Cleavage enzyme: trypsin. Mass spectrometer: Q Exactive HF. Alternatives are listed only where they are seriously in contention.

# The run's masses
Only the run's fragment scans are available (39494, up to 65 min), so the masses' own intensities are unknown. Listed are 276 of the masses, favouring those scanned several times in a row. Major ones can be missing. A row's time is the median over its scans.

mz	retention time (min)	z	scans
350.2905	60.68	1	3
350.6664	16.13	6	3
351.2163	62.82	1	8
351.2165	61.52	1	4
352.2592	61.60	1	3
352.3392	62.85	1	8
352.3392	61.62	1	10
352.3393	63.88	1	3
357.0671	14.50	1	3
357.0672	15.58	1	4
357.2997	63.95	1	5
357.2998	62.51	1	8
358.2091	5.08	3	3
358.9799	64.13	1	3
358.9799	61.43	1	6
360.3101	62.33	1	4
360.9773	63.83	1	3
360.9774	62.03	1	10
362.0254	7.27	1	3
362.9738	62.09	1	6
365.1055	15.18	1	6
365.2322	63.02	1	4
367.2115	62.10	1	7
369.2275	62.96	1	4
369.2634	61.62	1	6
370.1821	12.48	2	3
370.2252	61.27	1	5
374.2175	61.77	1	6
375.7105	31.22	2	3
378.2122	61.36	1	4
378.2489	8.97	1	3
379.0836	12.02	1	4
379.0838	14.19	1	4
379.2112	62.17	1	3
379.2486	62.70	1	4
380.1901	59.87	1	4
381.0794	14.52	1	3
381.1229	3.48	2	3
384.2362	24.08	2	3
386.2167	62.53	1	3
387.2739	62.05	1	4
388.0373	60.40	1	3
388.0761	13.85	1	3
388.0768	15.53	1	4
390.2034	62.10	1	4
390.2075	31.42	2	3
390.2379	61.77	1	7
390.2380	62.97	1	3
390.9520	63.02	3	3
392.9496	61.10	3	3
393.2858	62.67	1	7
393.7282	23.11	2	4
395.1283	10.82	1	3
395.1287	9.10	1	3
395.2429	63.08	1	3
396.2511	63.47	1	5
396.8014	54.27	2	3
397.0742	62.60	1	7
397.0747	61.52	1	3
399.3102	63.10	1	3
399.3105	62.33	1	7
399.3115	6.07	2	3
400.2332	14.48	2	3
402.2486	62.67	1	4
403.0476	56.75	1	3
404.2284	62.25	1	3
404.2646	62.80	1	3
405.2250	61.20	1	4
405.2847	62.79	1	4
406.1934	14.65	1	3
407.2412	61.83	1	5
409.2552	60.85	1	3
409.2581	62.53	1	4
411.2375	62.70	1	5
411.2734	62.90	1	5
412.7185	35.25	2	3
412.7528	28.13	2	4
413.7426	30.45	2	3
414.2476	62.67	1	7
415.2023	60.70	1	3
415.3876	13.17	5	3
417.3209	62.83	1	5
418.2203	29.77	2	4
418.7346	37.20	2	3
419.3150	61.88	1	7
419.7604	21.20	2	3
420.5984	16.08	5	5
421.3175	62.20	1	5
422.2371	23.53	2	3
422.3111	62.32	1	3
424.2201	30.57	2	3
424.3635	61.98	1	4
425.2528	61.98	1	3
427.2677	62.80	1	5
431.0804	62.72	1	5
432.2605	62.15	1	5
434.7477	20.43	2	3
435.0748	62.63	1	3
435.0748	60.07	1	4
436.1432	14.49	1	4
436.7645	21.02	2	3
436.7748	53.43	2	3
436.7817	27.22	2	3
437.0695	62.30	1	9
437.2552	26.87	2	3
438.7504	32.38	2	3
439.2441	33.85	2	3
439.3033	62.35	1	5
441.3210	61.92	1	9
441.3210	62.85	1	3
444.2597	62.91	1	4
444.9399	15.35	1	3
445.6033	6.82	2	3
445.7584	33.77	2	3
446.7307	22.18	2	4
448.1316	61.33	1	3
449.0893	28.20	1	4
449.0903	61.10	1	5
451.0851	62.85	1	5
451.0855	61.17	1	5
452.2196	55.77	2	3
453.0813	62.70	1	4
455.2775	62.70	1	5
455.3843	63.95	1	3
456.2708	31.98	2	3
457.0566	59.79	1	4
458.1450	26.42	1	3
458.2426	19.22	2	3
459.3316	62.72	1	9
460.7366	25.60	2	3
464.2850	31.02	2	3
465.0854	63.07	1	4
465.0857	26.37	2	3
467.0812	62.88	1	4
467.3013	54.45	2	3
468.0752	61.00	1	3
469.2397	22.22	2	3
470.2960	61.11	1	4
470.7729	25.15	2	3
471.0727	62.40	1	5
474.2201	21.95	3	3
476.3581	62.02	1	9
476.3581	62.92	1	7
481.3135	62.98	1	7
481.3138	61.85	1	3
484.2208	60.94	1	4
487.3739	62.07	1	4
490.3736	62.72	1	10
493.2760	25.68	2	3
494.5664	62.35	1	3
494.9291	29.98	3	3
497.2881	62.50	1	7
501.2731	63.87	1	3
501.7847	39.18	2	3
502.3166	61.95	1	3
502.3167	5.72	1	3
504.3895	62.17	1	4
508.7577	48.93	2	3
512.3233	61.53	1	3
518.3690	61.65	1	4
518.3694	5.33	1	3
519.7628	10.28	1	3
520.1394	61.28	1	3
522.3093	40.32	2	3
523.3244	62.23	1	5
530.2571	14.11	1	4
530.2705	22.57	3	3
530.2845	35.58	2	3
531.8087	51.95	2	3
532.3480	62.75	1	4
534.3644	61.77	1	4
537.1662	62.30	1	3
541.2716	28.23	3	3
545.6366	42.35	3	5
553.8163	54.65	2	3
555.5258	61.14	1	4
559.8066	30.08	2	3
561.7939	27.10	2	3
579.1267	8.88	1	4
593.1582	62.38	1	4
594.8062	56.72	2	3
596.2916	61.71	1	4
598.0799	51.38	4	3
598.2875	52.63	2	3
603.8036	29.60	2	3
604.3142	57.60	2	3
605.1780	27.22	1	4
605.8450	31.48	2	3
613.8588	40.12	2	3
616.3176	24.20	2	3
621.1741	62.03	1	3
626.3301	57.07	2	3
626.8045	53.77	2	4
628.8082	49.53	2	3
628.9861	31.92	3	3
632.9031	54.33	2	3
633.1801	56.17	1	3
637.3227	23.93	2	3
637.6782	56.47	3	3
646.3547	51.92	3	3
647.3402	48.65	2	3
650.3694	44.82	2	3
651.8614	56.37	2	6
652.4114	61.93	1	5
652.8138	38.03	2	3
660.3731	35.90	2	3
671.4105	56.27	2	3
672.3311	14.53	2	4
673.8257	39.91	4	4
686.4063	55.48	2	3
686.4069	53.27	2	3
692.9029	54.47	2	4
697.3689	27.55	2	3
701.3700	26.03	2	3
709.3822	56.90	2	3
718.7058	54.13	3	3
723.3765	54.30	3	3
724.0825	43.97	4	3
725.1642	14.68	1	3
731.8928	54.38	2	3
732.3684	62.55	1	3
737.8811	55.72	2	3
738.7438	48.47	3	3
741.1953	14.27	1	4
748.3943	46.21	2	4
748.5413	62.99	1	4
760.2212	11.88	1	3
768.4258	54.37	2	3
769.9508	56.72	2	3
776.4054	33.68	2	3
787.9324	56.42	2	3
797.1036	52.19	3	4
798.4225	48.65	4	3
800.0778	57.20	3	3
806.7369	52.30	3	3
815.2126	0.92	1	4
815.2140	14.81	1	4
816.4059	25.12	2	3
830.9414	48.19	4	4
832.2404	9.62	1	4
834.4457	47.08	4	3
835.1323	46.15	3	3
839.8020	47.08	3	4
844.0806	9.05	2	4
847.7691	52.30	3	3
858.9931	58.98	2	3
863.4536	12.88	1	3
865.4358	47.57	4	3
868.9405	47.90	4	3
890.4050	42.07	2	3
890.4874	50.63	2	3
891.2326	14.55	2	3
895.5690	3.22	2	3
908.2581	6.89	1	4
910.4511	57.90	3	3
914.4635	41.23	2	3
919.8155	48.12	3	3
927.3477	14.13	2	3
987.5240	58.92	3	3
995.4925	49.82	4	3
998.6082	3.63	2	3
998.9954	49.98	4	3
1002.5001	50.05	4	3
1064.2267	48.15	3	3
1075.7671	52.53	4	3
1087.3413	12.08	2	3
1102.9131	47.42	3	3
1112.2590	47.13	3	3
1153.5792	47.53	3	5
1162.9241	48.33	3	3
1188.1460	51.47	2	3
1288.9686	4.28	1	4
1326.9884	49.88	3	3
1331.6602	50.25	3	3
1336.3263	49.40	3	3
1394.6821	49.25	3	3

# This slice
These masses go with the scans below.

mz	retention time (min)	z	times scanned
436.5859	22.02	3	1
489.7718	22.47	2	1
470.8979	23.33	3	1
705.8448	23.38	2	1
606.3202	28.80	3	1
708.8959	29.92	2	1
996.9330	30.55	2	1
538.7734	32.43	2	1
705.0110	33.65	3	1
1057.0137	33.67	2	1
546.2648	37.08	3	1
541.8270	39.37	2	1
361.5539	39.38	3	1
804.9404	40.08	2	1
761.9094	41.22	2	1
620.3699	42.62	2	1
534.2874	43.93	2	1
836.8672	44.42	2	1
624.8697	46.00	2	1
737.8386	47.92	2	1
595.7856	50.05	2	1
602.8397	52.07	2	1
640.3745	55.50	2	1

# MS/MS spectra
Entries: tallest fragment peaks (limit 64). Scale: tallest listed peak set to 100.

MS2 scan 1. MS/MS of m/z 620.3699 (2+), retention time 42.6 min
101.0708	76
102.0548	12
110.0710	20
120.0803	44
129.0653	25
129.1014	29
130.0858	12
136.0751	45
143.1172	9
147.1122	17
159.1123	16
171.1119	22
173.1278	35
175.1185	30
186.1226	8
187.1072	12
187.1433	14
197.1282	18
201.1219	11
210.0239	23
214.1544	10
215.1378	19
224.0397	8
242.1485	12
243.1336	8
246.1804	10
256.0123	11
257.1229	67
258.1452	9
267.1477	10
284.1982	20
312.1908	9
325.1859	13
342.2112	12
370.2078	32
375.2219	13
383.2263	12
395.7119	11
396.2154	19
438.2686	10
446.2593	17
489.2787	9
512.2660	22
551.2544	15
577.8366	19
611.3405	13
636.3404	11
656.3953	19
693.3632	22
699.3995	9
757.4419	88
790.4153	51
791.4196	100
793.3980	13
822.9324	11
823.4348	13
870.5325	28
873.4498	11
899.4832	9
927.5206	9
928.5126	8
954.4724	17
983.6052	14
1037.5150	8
Ion assignments: {"147.1122": "y1", "246.1804": "y2", "375.2219": "y3", "446.2593": "y4", "757.4419": "y7", "870.5325": "y8", "983.6052": "y9", "129.0653": "b2", "257.1229": "b3", "370.2078": "b4", "129.1014": "y1-H2O", "130.0858": "y1-NH3", "101.0708": "a2", "342.2112": "a4", "312.1908": "int(LPT)", "383.2263": "int(PTLA)", "512.2660": "int(PTLAE)", "611.3405": "int(PTLAEV)", "102.0548": "imm(E)"}
Plausible peptides:
* GAQILPTLAEVK | confident, 99%

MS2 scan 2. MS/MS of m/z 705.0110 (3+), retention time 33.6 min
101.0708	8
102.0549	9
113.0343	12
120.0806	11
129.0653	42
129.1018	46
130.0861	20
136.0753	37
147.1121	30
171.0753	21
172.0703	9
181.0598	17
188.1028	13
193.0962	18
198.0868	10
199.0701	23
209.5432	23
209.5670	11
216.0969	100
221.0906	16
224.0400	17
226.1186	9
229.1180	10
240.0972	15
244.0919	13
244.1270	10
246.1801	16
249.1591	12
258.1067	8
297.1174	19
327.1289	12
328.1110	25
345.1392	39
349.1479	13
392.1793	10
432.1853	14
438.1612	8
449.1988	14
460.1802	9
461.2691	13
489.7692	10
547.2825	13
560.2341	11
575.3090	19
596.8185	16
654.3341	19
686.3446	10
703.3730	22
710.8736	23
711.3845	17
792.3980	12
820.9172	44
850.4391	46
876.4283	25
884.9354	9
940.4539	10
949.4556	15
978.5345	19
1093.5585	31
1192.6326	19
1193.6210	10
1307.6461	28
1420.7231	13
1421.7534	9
Ion assignments: {"147.1121": "y1", "246.1801": "y2", "461.2691": "y4", "575.3090": "y5", "703.3730": "y6", "850.4391": "y7", "978.5345": "y8", "489.7692": "y8²⁺", "1093.5585": "y9", "547.2825": "y9²⁺", "1192.6326": "y10", "596.8185": "y10²⁺", "1307.6461": "y11", "654.3341": "y11²⁺", "1420.7231": "y12", "710.8736": "y12²⁺", "792.3980": "y13²⁺", "820.9172": "y14²⁺", "884.9354": "y15²⁺", "949.4556": "y16²⁺", "216.0969": "b2", "345.1392": "b3", "129.1018": "y1-H2O", "130.0861": "y1-NH3", "686.3446": "y6-NH3", "876.4283": "y15-NH3²⁺", "940.4539": "y16-H2O²⁺", "198.0868": "b2-H2O", "199.0701": "b2-NH3", "327.1289": "b3-H2O", "328.1110": "b3-NH3", "188.1028": "a2", "193.0962": "int(GY-CO)", "221.0906": "int(GY)", "229.1180": "int(ID)", "240.0972": "int(EQ-H2O)", "244.0919": "int(NE)", "244.1270": "int(DK)", "258.1067": "int(EQ)", "349.1479": "int(QGY)", "392.1793": "int(YID)", "449.1988": "int(GYID)", "101.0708": "imm(Q)", "102.0549": "imm(E)", "120.0806": "imm(F)", "136.0753": "imm(Y)"}
Plausible peptides:
* TNEQGYIDVDKFQNTNVK | confident, 99%

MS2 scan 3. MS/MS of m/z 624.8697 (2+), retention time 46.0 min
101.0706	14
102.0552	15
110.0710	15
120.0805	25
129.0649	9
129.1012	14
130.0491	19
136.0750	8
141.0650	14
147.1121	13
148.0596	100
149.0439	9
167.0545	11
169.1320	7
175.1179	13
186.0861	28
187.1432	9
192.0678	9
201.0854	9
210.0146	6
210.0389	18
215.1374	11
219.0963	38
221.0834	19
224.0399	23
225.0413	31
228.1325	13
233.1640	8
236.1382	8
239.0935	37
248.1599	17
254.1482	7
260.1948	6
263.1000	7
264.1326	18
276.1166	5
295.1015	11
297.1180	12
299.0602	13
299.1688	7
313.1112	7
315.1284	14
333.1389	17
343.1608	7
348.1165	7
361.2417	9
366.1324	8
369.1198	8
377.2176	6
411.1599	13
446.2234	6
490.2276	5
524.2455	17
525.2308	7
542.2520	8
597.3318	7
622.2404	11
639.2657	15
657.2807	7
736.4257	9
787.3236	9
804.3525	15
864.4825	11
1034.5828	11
Ion assignments: {"175.1179": "y1", "736.4257": "y6", "864.4825": "y7", "1034.5828": "y9", "215.1374": "b2", "254.1482": "b3-H2O", "187.1432": "a2", "101.0706": "imm(Q)", "136.0750": "imm(Y)"}
Plausible peptides:
* ITGIQLATYIR | probable, 90%
Probable second peptide in the scan: EGQNLDFIGGAE, 2+, precursor 625.29. Ions: y1 148.0596, y2 219.0963, y3 276.1166, b3 315.1284, y4 333.1389, b5 542.2520

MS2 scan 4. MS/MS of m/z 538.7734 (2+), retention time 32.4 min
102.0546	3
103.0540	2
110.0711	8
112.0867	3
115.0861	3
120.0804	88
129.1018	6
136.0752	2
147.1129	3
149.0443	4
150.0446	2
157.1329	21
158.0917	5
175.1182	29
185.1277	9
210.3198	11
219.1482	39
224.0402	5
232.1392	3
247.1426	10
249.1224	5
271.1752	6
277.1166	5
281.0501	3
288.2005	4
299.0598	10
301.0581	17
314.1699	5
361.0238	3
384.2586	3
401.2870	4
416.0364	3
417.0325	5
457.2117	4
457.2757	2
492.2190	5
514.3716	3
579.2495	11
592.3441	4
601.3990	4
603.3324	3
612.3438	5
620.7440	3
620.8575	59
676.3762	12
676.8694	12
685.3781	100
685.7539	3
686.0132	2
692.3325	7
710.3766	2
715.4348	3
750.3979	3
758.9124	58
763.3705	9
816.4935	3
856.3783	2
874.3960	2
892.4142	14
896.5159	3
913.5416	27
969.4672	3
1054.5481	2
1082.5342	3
Ion assignments: {"175.1182": "y1", "232.1392": "y2", "492.2190": "y4", "579.2495": "y5", "692.3325": "y6", "763.3705": "y7", "892.4142": "y8", "185.1277": "b2", "314.1699": "b3", "158.0917": "y1-NH3", "874.3960": "y8-H2O", "157.1329": "a2", "102.0546": "imm(E)", "112.0867": "imm(R-NH3)"}
Plausible peptides:
* AIEALSMEGR | confident, 99%

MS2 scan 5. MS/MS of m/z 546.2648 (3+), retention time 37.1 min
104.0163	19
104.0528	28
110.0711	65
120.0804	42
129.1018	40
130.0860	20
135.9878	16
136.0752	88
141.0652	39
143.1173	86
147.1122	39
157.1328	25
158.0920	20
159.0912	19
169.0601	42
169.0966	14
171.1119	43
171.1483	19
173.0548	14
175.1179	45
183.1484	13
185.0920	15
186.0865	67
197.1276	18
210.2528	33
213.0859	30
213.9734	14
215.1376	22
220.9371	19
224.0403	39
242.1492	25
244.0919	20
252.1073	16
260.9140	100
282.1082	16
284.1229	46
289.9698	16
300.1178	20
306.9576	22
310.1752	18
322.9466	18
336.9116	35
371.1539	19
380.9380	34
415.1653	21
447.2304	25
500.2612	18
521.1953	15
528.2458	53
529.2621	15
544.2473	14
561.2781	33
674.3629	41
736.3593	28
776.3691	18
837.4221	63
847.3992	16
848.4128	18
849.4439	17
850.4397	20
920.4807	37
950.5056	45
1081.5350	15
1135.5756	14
Ion assignments: {"147.1122": "y1", "310.1752": "y2", "447.2304": "y3", "561.2781": "y4", "674.3629": "y5", "837.4221": "y6", "950.5056": "y7", "186.0865": "b2", "129.1018": "y1-H2O", "130.0860": "y1-NH3", "544.2473": "y4-NH3", "169.0601": "b2-NH3", "158.0920": "a2", "282.1082": "int(SPD-H2O)", "284.1229": "int(PDA)", "300.1178": "int(SPD)", "371.1539": "int(SPDA)", "415.1653": "int(PDAM)", "528.2458": "int(PDAML)", "104.0528": "imm(M)", "110.0711": "imm(H)", "136.0752": "imm(Y)"}
Plausible peptides:
* ANSPDAMLYLNHYK | confident, 99%

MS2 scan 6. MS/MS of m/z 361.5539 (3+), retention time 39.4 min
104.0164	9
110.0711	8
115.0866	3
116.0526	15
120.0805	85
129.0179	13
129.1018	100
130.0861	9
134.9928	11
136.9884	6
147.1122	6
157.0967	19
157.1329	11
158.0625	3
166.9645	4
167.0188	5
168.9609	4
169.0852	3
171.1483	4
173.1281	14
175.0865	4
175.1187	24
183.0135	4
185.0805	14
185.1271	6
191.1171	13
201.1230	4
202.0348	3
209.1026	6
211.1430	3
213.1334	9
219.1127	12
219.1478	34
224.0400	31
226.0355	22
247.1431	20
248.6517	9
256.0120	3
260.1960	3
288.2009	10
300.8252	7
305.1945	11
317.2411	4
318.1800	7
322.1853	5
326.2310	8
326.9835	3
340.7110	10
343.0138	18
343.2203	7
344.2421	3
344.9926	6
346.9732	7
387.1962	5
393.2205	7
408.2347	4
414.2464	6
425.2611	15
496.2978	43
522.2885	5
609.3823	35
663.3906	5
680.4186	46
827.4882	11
Ion assignments: {"175.1187": "y1", "288.2009": "y2", "425.2611": "y3", "213.1334": "y3²⁺", "496.2978": "y4", "248.6517": "y4²⁺", "609.3823": "y5", "305.1945": "y5²⁺", "680.4186": "y6", "340.7110": "y6²⁺", "827.4882": "y7", "414.2464": "y7²⁺", "157.0967": "b2", "408.2347": "y3-NH3", "663.3906": "y6-NH3", "129.1018": "a2", "157.1329": "int(AL-CO)", "185.1271": "int(AL)", "191.1171": "int(FA-CO)", "209.1026": "int(AH)", "219.1127": "int(FA)", "219.1478": "int(VF-CO)", "247.1431": "int(VF)", "318.1800": "int(VFA)", "322.1853": "int(LAH)", "393.2205": "int(ALAH)", "110.0711": "imm(H)", "120.0805": "imm(F)"}
Plausible peptides:
* GVVFALAHIR | confident, 99%

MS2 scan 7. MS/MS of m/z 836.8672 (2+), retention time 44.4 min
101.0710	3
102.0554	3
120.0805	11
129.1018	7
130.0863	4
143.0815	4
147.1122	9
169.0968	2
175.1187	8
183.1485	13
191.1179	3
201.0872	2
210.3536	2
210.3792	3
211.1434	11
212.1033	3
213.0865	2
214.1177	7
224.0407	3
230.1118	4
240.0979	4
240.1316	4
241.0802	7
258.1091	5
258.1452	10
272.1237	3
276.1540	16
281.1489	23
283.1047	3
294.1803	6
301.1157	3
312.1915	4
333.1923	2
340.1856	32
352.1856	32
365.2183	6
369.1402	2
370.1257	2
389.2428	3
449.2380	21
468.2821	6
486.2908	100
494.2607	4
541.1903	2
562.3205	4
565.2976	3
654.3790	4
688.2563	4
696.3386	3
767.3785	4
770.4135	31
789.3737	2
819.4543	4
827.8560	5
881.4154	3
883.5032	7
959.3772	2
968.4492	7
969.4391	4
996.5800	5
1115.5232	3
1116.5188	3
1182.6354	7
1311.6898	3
Ion assignments: {"147.1122": "y1", "294.1803": "y2", "365.2183": "y3", "494.2607": "y4", "565.2976": "y5", "696.3386": "y6", "767.3785": "y7", "881.4154": "y8", "968.4492": "y9", "1115.5232": "y10", "258.1091": "b2", "129.1018": "y1-H2O", "130.0863": "y1-NH3", "240.0979": "b2-H2O", "241.0802": "b2-NH3", "369.1402": "b3-H2O", "370.1257": "b3-NH3", "541.1903": "b5-NH3", "688.2563": "b6-NH3", "959.3772": "b9-H2O", "101.0710": "a1", "230.1118": "a2", "827.8560": "prec-H2O²⁺", "272.1237": "int(AEA)", "283.1047": "int(EGN-H2O)", "301.1157": "int(EGN)", "102.0554": "imm(E)", "120.0805": "imm(F)", "1116.5188": "y10 isotope"}
Plausible peptides:
* QEEGNFSNAMAEAFK | confident, 99%

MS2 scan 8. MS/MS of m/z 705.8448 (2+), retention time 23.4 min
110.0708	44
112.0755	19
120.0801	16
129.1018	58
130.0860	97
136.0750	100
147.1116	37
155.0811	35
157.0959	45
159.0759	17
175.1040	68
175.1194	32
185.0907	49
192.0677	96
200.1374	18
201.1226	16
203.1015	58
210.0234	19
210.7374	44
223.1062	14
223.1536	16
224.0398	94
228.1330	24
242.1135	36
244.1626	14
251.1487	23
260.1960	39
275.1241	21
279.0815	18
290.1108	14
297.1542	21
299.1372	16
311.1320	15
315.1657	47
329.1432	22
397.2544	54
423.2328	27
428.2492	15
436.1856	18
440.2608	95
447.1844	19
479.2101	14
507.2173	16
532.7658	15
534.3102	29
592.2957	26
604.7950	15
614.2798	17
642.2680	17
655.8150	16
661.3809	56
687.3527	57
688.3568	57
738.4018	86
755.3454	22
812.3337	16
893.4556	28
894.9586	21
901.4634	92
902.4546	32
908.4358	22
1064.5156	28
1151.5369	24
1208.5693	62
Ion assignments: {"147.1116": "y1", "260.1960": "y2", "397.2544": "y3", "534.3102": "y4", "738.4018": "y6", "901.4634": "y7", "1064.5156": "y8", "532.7658": "y8²⁺", "1208.5693": "y10", "604.7950": "y10²⁺", "203.1015": "b2", "129.1018": "y1-H2O", "130.0860": "y1-NH3", "185.0907": "b2-H2O", "242.1135": "b3-H2O", "329.1432": "b4-H2O", "175.1040": "a2", "479.2101": "int(GFHH)", "110.0708": "imm(H)", "120.0801": "imm(F)", "136.0750": "imm(Y)"}
Plausible peptides:
* TTGSYYGFHHLK | confident, 99%

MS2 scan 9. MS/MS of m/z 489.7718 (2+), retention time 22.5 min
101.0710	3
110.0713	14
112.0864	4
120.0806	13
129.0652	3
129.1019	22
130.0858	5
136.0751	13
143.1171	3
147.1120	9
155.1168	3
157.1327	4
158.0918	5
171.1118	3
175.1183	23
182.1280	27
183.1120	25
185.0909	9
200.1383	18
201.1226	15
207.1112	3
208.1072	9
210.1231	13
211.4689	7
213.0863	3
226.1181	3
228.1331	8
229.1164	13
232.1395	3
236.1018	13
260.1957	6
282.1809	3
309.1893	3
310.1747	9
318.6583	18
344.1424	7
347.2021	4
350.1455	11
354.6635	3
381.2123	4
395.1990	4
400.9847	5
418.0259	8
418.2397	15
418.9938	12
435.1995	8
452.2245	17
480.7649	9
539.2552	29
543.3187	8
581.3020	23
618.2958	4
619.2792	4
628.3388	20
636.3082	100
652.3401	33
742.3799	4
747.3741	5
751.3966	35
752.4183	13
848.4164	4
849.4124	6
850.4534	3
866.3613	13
Ion assignments: {"175.1183": "y1", "347.2021": "y3", "418.2397": "y4", "581.3020": "y5", "652.3401": "y6", "228.1331": "b2", "158.0918": "y1-NH3", "210.1231": "b2-H2O", "309.1893": "b3-H2O", "310.1747": "b3-NH3", "381.2123": "b4-NH3", "101.0710": "a1", "200.1383": "a2", "480.7649": "prec-H2O²⁺", "112.0864": "imm(R-NH3)", "136.0751": "imm(Y)"}
Plausible peptides:
* QVVAYATAR | confident, 99%
Probable second peptide in the scan: LDDPSGYGR, 2+, precursor 490.23. Ions: b2 229.1164, y2 232.1395, b3 344.1424, y3 395.1990, y4 452.2245, y5 539.2552, y6 636.3082, y8 866.3613

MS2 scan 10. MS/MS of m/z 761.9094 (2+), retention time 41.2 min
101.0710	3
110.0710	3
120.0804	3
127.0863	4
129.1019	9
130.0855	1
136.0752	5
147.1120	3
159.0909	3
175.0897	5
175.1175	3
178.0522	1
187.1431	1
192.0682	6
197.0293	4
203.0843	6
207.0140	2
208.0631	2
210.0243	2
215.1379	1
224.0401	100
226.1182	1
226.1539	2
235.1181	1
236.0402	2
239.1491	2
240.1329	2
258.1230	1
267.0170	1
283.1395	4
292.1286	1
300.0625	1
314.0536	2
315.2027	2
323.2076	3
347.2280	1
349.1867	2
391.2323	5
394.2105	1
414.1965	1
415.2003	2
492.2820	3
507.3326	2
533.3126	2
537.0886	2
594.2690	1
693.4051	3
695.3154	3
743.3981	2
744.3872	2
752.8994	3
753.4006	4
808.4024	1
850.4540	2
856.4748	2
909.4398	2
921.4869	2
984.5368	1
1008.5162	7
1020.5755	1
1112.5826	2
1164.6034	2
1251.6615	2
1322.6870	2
Ion assignments: {"175.1175": "y1", "226.1539": "b2", "323.2076": "b3", "850.4540": "b8", "921.4869": "b9", "1164.6034": "b11", "1251.6615": "b12", "752.8994": "prec-H2O²⁺", "753.4006": "prec-NH3²⁺", "120.0804": "imm(F)"}
Plausible peptides:
* KPPAPDPFARSSPR | probable, 90%

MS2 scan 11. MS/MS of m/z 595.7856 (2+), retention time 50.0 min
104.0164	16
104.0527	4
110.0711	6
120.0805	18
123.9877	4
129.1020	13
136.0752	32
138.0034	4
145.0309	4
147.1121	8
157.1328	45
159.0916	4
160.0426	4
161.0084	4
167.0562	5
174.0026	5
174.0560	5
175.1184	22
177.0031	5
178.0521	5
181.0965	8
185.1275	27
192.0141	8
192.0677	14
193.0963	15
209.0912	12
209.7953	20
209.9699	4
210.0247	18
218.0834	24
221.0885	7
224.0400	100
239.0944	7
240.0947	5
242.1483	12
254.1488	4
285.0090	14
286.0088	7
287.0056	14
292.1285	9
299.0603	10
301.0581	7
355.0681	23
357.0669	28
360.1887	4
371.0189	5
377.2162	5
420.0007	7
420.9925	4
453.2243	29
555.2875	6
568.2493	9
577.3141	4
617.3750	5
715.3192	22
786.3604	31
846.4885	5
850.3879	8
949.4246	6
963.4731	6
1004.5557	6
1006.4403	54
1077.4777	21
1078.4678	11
Ion assignments: {"175.1184": "y1", "453.2243": "y3", "568.2493": "y4", "715.3192": "y5", "786.3604": "y6", "949.4246": "y7", "1006.4403": "y8", "1077.4777": "y9", "185.1275": "b2", "242.1483": "b3", "157.1328": "a2", "292.1285": "int(AGY)", "104.0527": "imm(M)", "120.0805": "imm(F)", "136.0752": "imm(Y)"}
Plausible peptides:
* LAGYAFDFMR | confident, 99%

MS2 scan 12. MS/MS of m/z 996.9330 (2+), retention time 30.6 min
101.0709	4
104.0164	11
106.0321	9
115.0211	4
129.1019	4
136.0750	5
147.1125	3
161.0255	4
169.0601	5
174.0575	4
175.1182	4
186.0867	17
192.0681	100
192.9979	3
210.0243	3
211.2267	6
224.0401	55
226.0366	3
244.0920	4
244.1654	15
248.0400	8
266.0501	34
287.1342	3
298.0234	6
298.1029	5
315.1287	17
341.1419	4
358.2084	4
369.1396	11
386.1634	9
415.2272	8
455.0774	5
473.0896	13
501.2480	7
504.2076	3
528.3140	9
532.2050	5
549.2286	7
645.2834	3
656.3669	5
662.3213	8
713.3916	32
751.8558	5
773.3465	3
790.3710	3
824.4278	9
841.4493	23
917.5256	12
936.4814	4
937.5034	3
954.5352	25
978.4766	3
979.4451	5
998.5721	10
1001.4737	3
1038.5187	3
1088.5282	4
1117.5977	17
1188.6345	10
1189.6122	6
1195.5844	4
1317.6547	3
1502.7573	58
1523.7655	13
Ion assignments: -
Plausible peptides: no confident match

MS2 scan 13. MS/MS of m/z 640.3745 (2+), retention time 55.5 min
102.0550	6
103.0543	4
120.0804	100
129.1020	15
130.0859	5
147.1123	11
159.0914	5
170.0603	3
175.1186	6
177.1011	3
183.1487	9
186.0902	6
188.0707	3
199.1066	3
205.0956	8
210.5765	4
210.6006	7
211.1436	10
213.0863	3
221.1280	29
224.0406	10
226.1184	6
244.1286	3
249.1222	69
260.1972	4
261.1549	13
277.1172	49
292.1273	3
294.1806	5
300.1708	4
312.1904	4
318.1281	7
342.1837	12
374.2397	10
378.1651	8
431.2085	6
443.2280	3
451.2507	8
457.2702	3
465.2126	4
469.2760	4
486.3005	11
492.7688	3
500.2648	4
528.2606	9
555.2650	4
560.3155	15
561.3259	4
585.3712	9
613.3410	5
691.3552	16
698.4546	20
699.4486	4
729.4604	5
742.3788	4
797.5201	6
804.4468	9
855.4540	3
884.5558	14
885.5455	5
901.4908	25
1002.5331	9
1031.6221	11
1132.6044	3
Ion assignments: {"175.1186": "y1", "486.3005": "y4", "585.3712": "y5", "698.4546": "y6", "797.5201": "y7", "884.5558": "y8", "1031.6221": "y9", "249.1222": "b2", "469.2760": "y4-NH3", "465.2126": "b4-H2O", "221.1280": "a2", "183.1487": "int(PL-CO)", "211.1436": "int(PL)", "294.1806": "int(PLT-H2O)", "312.1904": "int(PLT)", "120.0804": "imm(F)"}
Plausible peptides:
* TFFSVIVPLTR | confident, 99%

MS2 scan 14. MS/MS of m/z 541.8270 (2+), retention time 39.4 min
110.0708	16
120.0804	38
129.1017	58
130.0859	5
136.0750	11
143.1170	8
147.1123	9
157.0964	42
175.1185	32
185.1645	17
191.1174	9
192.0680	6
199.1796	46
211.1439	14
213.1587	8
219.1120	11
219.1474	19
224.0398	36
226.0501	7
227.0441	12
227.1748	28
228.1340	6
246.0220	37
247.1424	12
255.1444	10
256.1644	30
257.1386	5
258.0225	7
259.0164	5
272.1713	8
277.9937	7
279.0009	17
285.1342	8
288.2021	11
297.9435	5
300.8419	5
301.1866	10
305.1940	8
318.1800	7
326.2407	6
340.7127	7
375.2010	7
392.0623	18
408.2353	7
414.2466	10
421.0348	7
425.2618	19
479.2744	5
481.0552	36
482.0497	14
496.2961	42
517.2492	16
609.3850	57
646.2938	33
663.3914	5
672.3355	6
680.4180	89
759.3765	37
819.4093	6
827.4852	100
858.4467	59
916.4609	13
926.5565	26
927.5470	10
The same neutral mass as scan 6, at another charge and at about the same time. The peaks in common include scan 6's y3, y4, y5, y5²⁺, y6, y6²⁺, y7 and y7²⁺.
Ion assignments: {"175.1185": "y1", "288.2021": "y2", "425.2618": "y3", "496.2961": "y4", "609.3850": "y5", "305.1940": "y5²⁺", "680.4180": "y6", "340.7127": "y6²⁺", "827.4852": "y7", "414.2466": "y7²⁺", "926.5565": "y8", "157.0964": "b2", "256.1644": "b3", "408.2353": "y3-NH3", "479.2744": "y4-NH3", "663.3914": "y6-NH3", "129.1017": "a2", "191.1174": "int(FA-CO)", "219.1120": "int(FA)", "219.1474": "int(VF-CO)", "247.1424": "int(VF)", "318.1800": "int(VFA)", "110.0708": "imm(H)", "120.0804": "imm(F)"}
Plausible peptides:
* GVVFALAHIR | confident, 99%
Probable second peptide in the scan: LIVIEMNPR, 2+, precursor 542.81. Ions: b2 227.1748, y2 272.1713, b3 326.2407, y5 646.2938, y6 759.3765, y7 858.4467

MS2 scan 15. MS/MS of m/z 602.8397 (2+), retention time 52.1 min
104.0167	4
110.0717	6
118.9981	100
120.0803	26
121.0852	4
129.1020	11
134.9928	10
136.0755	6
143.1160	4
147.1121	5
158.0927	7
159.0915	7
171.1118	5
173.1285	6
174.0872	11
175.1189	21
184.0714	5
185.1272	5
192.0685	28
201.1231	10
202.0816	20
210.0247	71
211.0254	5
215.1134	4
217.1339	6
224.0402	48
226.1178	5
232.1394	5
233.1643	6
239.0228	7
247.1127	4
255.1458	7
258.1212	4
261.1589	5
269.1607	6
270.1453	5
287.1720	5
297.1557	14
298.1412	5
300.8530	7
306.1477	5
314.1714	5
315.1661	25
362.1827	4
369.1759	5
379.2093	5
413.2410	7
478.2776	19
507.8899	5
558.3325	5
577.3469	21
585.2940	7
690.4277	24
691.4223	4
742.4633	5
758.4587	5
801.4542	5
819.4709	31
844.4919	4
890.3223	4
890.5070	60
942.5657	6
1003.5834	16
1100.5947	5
Ion assignments: {"175.1189": "y1", "232.1394": "y2", "379.2093": "y3", "478.2776": "y4", "577.3469": "y5", "690.4277": "y6", "819.4709": "y7", "890.5070": "y8", "1003.5834": "y9", "202.0816": "b2", "315.1661": "b3", "158.0927": "y1-NH3", "215.1134": "y2-NH3", "362.1827": "y3-NH3", "801.4542": "y7-H2O", "184.0714": "b2-H2O", "297.1557": "b3-H2O", "298.1412": "b3-NH3", "369.1759": "b4-NH3", "174.0872": "a2", "287.1720": "a3", "173.1285": "int(SL-CO)", "185.1272": "int(LA)", "201.1231": "int(SL)", "314.1714": "int(LAE)", "413.2410": "int(AELV)", "120.0803": "imm(F)", "121.0852": "imm(F) isotope"}
Plausible peptides:
* NSLAELVVFGR | confident, 99%

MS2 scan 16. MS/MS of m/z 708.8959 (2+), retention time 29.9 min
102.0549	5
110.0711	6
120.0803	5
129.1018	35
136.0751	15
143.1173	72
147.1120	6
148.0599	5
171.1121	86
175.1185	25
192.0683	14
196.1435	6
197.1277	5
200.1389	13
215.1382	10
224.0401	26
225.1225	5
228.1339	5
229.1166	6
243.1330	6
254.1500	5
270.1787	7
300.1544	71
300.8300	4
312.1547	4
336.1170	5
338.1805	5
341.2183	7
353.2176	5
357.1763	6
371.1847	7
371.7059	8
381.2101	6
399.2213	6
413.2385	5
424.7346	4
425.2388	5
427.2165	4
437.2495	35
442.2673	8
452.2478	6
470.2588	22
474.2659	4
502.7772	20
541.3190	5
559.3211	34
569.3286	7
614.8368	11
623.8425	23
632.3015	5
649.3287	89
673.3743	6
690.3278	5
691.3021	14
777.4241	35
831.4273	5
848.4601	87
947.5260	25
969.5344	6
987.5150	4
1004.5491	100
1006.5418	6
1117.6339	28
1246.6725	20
Ion assignments: {"175.1185": "y1", "338.1805": "y2", "437.2495": "y3", "649.3287": "y5", "777.4241": "y6", "848.4601": "y7", "424.7346": "y7²⁺", "947.5260": "y8", "474.2659": "y8²⁺", "1004.5491": "y9", "502.7772": "y9²⁺", "1117.6339": "y10", "559.3211": "y10²⁺", "1246.6725": "y11", "623.8425": "y11²⁺", "673.3743": "y12²⁺", "171.1121": "b2", "300.1544": "b3", "413.2385": "b4", "470.2588": "b5", "569.3286": "b6", "632.3015": "y5-NH3", "831.4273": "y7-NH3", "987.5150": "y9-NH3", "614.8368": "y11-H2O²⁺", "452.2478": "b5-H2O", "143.1173": "a2", "442.2673": "a5", "200.1389": "int(AK)", "215.1382": "int(EL-CO)", "225.1225": "int(EL-H2O)", "228.1339": "int(GVA)", "229.1166": "int(VE)", "243.1330": "int(EL)", "270.1787": "int(LGV)", "312.1547": "int(PDV)", "341.2183": "int(LGVA)", "399.2213": "int(VELG)", "102.0549": "imm(E)", "136.0751": "imm(Y)", "425.2388": "y7²⁺ isotope"}
Plausible peptides:
* AVELGVAKPDVYR | confident, 99%

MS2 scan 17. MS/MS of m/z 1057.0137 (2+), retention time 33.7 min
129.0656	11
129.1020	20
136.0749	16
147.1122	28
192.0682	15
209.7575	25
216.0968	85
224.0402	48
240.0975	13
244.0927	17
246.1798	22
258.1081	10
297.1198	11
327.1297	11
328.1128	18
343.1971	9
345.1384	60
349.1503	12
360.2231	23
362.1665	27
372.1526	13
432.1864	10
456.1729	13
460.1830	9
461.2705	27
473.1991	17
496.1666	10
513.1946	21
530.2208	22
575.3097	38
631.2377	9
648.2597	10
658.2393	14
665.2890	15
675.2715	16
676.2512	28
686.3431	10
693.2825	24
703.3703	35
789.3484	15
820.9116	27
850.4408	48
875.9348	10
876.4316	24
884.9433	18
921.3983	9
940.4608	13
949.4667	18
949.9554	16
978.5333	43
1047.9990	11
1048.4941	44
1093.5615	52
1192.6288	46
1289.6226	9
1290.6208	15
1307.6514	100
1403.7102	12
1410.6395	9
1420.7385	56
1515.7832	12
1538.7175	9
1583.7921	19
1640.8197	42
Same neutral mass as scan 2, at another charge and at about the same time. Recurring here: scan 2's y8, y9, y10, y11, y12, y14²⁺, y15²⁺ and y16²⁺.
Ion assignments: {"147.1122": "y1", "246.1798": "y2", "360.2231": "y3", "461.2705": "y4", "575.3097": "y5", "703.3703": "y6", "850.4408": "y7", "978.5333": "y8", "1093.5615": "y9", "1192.6288": "y10", "1307.6514": "y11", "1420.7385": "y12", "1583.7921": "y13", "1640.8197": "y14", "820.9116": "y14²⁺", "884.9433": "y15²⁺", "949.4667": "y16²⁺", "216.0968": "b2", "345.1384": "b3", "473.1991": "b4", "530.2208": "b5", "693.2825": "b6", "921.3983": "b8", "1410.6395": "b12", "1538.7175": "b13", "129.1020": "y1-H2O", "343.1971": "y3-NH3", "686.3431": "y6-NH3", "1290.6208": "y11-NH3", "1403.7102": "y12-NH3", "875.9348": "y15-H2O²⁺", "876.4316": "y15-NH3²⁺", "940.4608": "y16-H2O²⁺", "327.1297": "b3-H2O", "328.1128": "b3-NH3", "456.1729": "b4-NH3", "513.1946": "b5-NH3", "675.2715": "b6-H2O", "676.2512": "b6-NH3", "789.3484": "b7-NH3", "665.2890": "a6", "1047.9990": "prec-H2O²⁺", "1048.4941": "prec-NH3²⁺", "240.0975": "int(EQ-H2O)", "244.0927": "int(NE)", "258.1081": "int(EQ)", "349.1503": "int(QGY)", "372.1526": "int(NEQ)", "136.0749": "imm(Y)"}
Plausible peptides:
* TNEQGYIDVDKFQNTNVK | confident, 99%

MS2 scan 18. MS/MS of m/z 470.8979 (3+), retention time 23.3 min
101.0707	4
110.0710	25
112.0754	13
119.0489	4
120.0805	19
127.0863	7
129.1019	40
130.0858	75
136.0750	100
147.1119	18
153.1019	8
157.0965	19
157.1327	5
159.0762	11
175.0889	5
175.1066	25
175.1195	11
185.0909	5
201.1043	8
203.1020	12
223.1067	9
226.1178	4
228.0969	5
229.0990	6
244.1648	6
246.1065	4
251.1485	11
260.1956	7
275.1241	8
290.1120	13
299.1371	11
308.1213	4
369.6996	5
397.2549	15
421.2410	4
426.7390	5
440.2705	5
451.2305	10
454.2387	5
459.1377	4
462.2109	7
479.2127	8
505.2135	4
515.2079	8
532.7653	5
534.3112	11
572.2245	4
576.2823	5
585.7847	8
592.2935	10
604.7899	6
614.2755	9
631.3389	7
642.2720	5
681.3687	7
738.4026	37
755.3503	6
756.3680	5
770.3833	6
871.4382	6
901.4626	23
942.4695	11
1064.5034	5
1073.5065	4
Same neutral mass as scan 8, in a different charge state and at about the same time. Recurring here: scan 8's y1, y2, y3, y4, y6, y7, y8²⁺ and y10²⁺.
Ion assignments: {"147.1119": "y1", "260.1956": "y2", "397.2549": "y3", "534.3112": "y4", "738.4026": "y6", "369.6996": "y6²⁺", "901.4626": "y7", "451.2305": "y7²⁺", "532.7653": "y8²⁺", "576.2823": "y9²⁺", "604.7899": "y10²⁺", "203.1020": "b2", "129.1019": "y1-H2O", "130.0858": "y1-NH3", "185.0909": "b2-H2O", "175.1066": "a2", "159.0762": "int(TG)", "228.0969": "int(TGS-H2O)", "246.1065": "int(TGS)", "251.1485": "int(HL)", "275.1241": "int(HH)", "290.1120": "int(GSY-H2O)", "308.1213": "int(GSY)", "479.2127": "int(GFHH)", "505.2135": "int(YGFH)", "110.0710": "imm(H)", "120.0805": "imm(F)", "136.0750": "imm(Y)"}
Plausible peptides:
* TTGSYYGFHHLK | confident, 99%

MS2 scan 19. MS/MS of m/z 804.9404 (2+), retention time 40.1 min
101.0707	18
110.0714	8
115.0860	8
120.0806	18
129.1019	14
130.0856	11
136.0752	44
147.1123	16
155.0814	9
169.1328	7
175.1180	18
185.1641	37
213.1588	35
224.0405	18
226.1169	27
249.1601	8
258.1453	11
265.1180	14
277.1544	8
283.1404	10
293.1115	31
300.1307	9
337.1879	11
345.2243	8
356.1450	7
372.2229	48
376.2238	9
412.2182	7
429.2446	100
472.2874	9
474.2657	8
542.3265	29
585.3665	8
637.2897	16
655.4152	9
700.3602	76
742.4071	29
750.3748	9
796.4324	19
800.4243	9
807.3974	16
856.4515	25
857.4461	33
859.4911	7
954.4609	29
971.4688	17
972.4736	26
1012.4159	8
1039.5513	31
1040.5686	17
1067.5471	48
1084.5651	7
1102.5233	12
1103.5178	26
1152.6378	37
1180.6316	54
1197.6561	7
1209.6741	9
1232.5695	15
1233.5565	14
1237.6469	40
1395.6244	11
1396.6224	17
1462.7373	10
Ion assignments: {"147.1123": "y1", "372.2229": "y3", "429.2446": "y4", "542.3265": "y5", "655.4152": "y6", "859.4911": "y8", "637.2897": "b5", "750.3748": "b6", "807.3974": "b7", "954.4609": "b8", "1067.5471": "b9", "1180.6316": "b10", "1237.6469": "b11", "129.1019": "y1-H2O", "130.0856": "y1-NH3", "258.1453": "y2-NH3", "412.2182": "y4-NH3", "1039.5513": "a9", "1152.6378": "a10", "796.4324": "prec-NH3²⁺", "155.0814": "int(GP)", "226.1169": "int(PQ)", "265.1180": "int(YT)", "283.1404": "int(GPQ)", "101.0707": "imm(Q)", "120.0806": "imm(F)", "136.0752": "imm(Y)"}
Plausible peptides:
* RYTSEIGFIIGPQK | confident, 99%
Probable second peptide in the scan: VLYEMDGVPEEVAR, 2+, precursor 803.89. Ions: y1 175.1180, b2 213.1588, y3 345.2243, b3 376.2238, y4 474.2657, y6 700.3602, y8 856.4515, y9 971.4688

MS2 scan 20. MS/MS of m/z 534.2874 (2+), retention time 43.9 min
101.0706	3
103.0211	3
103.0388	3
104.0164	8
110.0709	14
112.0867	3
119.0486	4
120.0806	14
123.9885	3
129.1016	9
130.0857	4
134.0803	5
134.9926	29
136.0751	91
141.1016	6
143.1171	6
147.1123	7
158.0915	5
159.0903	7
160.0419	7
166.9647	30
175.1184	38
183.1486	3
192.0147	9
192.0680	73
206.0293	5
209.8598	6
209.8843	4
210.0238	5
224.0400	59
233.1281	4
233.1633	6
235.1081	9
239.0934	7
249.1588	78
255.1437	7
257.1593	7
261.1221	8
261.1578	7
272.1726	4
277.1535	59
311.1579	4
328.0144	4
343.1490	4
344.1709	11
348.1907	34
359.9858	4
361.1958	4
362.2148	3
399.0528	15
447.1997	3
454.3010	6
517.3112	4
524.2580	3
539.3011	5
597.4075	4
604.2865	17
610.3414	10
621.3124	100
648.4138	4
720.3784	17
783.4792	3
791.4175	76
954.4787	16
Ion assignments: {"175.1184": "y1", "361.1958": "y2", "524.2580": "y3", "621.3124": "y4", "311.1579": "y4²⁺", "720.3784": "y5", "791.4175": "y6", "954.4787": "y7", "277.1535": "b2", "348.1907": "b3", "158.0915": "y1-NH3", "344.1709": "y2-NH3", "604.2865": "y4-NH3", "249.1588": "a2", "233.1281": "int(PY-CO)", "235.1081": "int(YA)", "261.1221": "int(PY)", "447.1997": "int(PYW)", "112.0867": "imm(R-NH3)", "136.0751": "imm(Y)", "159.0903": "imm(W)"}
Plausible peptides:
* LYAVPYWR | confident, 99%

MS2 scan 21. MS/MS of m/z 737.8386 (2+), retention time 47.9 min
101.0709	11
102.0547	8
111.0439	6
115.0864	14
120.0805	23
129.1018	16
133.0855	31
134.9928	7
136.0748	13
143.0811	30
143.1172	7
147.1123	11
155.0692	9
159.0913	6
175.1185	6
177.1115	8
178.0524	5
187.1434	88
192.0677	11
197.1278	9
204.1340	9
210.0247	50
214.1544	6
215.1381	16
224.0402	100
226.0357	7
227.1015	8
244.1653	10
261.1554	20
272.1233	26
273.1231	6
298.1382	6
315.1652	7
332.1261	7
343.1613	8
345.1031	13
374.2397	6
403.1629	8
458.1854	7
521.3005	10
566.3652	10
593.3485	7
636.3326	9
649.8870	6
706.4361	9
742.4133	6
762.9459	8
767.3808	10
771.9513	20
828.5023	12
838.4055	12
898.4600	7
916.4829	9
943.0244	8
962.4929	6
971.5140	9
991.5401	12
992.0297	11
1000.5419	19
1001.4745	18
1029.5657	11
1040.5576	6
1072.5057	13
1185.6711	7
Ion assignments: {"147.1123": "y1", "261.1554": "y2", "374.2397": "y3", "521.3005": "y4", "636.3326": "y5", "767.3808": "y6", "838.4055": "y7", "1001.4745": "y8", "1072.5057": "y9", "143.0811": "b2", "272.1233": "b3", "403.1629": "b4", "129.1018": "y1-H2O", "115.0864": "a2", "332.1261": "int(AEM)", "102.0547": "imm(E)", "120.0805": "imm(F)", "136.0748": "imm(Y)"}
Plausible peptides:
* AAEMAYAMDFINK | confident, 99%

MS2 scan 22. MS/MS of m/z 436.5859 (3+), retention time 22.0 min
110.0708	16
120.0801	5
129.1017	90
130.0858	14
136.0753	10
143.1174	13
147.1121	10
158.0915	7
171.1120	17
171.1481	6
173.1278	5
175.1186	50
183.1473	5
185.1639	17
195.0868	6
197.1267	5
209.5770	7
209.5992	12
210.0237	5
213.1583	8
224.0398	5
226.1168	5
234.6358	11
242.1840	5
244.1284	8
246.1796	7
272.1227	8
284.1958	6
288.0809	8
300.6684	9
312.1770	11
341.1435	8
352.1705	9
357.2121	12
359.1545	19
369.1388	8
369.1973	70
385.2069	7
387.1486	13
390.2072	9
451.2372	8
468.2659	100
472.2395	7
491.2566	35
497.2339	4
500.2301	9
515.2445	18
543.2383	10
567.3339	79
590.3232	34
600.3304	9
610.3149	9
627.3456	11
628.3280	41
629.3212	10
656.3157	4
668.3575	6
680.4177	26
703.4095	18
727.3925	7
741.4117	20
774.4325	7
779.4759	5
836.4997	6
Ion assignments: {"175.1186": "y1", "312.1770": "y2", "369.1973": "y3", "468.2659": "y4", "234.6358": "y4²⁺", "567.3339": "y5", "680.4177": "y6", "836.4997": "y8", "242.1840": "b2", "357.2121": "b3", "472.2395": "b4", "628.3280": "b6", "741.4117": "b7", "158.0915": "y1-NH3", "352.1705": "y3-NH3", "451.2372": "y4-NH3", "610.3149": "b6-H2O", "600.3304": "a6", "185.1639": "int(VI-CO)", "195.0868": "int(GH)", "213.1583": "int(VI)", "244.1284": "int(KD)", "272.1227": "int(N(+0.98)GV)", "288.0809": "int(DN(+0.98)G)", "359.1545": "int(KDN(+0.98))", "385.2069": "int(N(+0.98)GVI)", "387.1486": "int(DN(+0.98)GV)", "110.0708": "imm(H)"}
Plausible peptides:
* IKDN(+0.98)GVIVVGHR | likely, 70%
* KIDN(+0.98)GVIVVGHR | unlikely, 30%
These differ by one swap of neighbours.

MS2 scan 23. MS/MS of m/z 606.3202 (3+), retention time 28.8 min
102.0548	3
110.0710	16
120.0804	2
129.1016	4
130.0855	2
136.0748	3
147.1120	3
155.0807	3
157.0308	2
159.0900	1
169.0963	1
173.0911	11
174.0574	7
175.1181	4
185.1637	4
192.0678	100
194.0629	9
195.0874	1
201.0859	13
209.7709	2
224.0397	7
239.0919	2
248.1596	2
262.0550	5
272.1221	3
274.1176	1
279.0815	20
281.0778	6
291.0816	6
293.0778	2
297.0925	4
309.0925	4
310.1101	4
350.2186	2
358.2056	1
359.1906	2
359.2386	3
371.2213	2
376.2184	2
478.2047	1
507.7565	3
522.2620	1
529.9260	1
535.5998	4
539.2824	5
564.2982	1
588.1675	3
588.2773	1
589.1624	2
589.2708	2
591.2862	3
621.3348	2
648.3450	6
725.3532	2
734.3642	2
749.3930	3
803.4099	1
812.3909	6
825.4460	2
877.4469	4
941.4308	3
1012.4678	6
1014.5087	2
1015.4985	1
Ion assignments: {"175.1181": "y1", "359.2386": "y3", "621.3348": "y5", "749.3930": "y6", "877.4469": "y7", "1014.5087": "y8", "507.7565": "y8²⁺", "564.2982": "y9²⁺", "648.3450": "y11²⁺", "734.3642": "y13²⁺", "535.5998": "y14³⁺", "350.2186": "b3", "522.2620": "b5", "725.3532": "y13-H2O²⁺", "185.1637": "a2", "110.0710": "imm(H)", "120.0804": "imm(F)"}
Plausible peptides:
* IVHGDPALHQQFDAIR | confident, 99%
Probable second peptide in the scan: AEAESWYQTK, 2+, precursor 606.78. Ions: y1 147.1120, b2 201.0859, y2 248.1596, b3 272.1221, y3 376.2184, y4 539.2824, y6 812.3909, y7 941.4308, y8 1012.4678

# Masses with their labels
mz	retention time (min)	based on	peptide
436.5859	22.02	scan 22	IKDN(+0.98)GVIVVGHR (uncertain)
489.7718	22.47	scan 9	QVVAYATAR
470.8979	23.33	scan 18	TTGSYYGFHHLK
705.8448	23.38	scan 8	TTGSYYGFHHLK
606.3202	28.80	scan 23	IVHGDPALHQQFDAIR
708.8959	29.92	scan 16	AVELGVAKPDVYR
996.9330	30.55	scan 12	unlabelled
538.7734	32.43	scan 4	AIEALSMEGR
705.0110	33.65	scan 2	TNEQGYIDVDKFQNTNVK
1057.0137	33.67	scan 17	TNEQGYIDVDKFQNTNVK
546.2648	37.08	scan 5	ANSPDAMLYLNHYK
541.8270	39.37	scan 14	GVVFALAHIR
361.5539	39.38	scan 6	GVVFALAHIR
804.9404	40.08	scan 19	RYTSEIGFIIGPQK
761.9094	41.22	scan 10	KPPAPDPFARSSPR
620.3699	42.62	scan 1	GAQILPTLAEVK
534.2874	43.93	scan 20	LYAVPYWR
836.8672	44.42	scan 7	QEEGNFSNAMAEAFK
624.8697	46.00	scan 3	ITGIQLATYIR
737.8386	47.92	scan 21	AAEMAYAMDFINK
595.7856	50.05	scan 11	LAGYAFDFMR
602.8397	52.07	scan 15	NSLAELVVFGR
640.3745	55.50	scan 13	TFFSVIVPLTR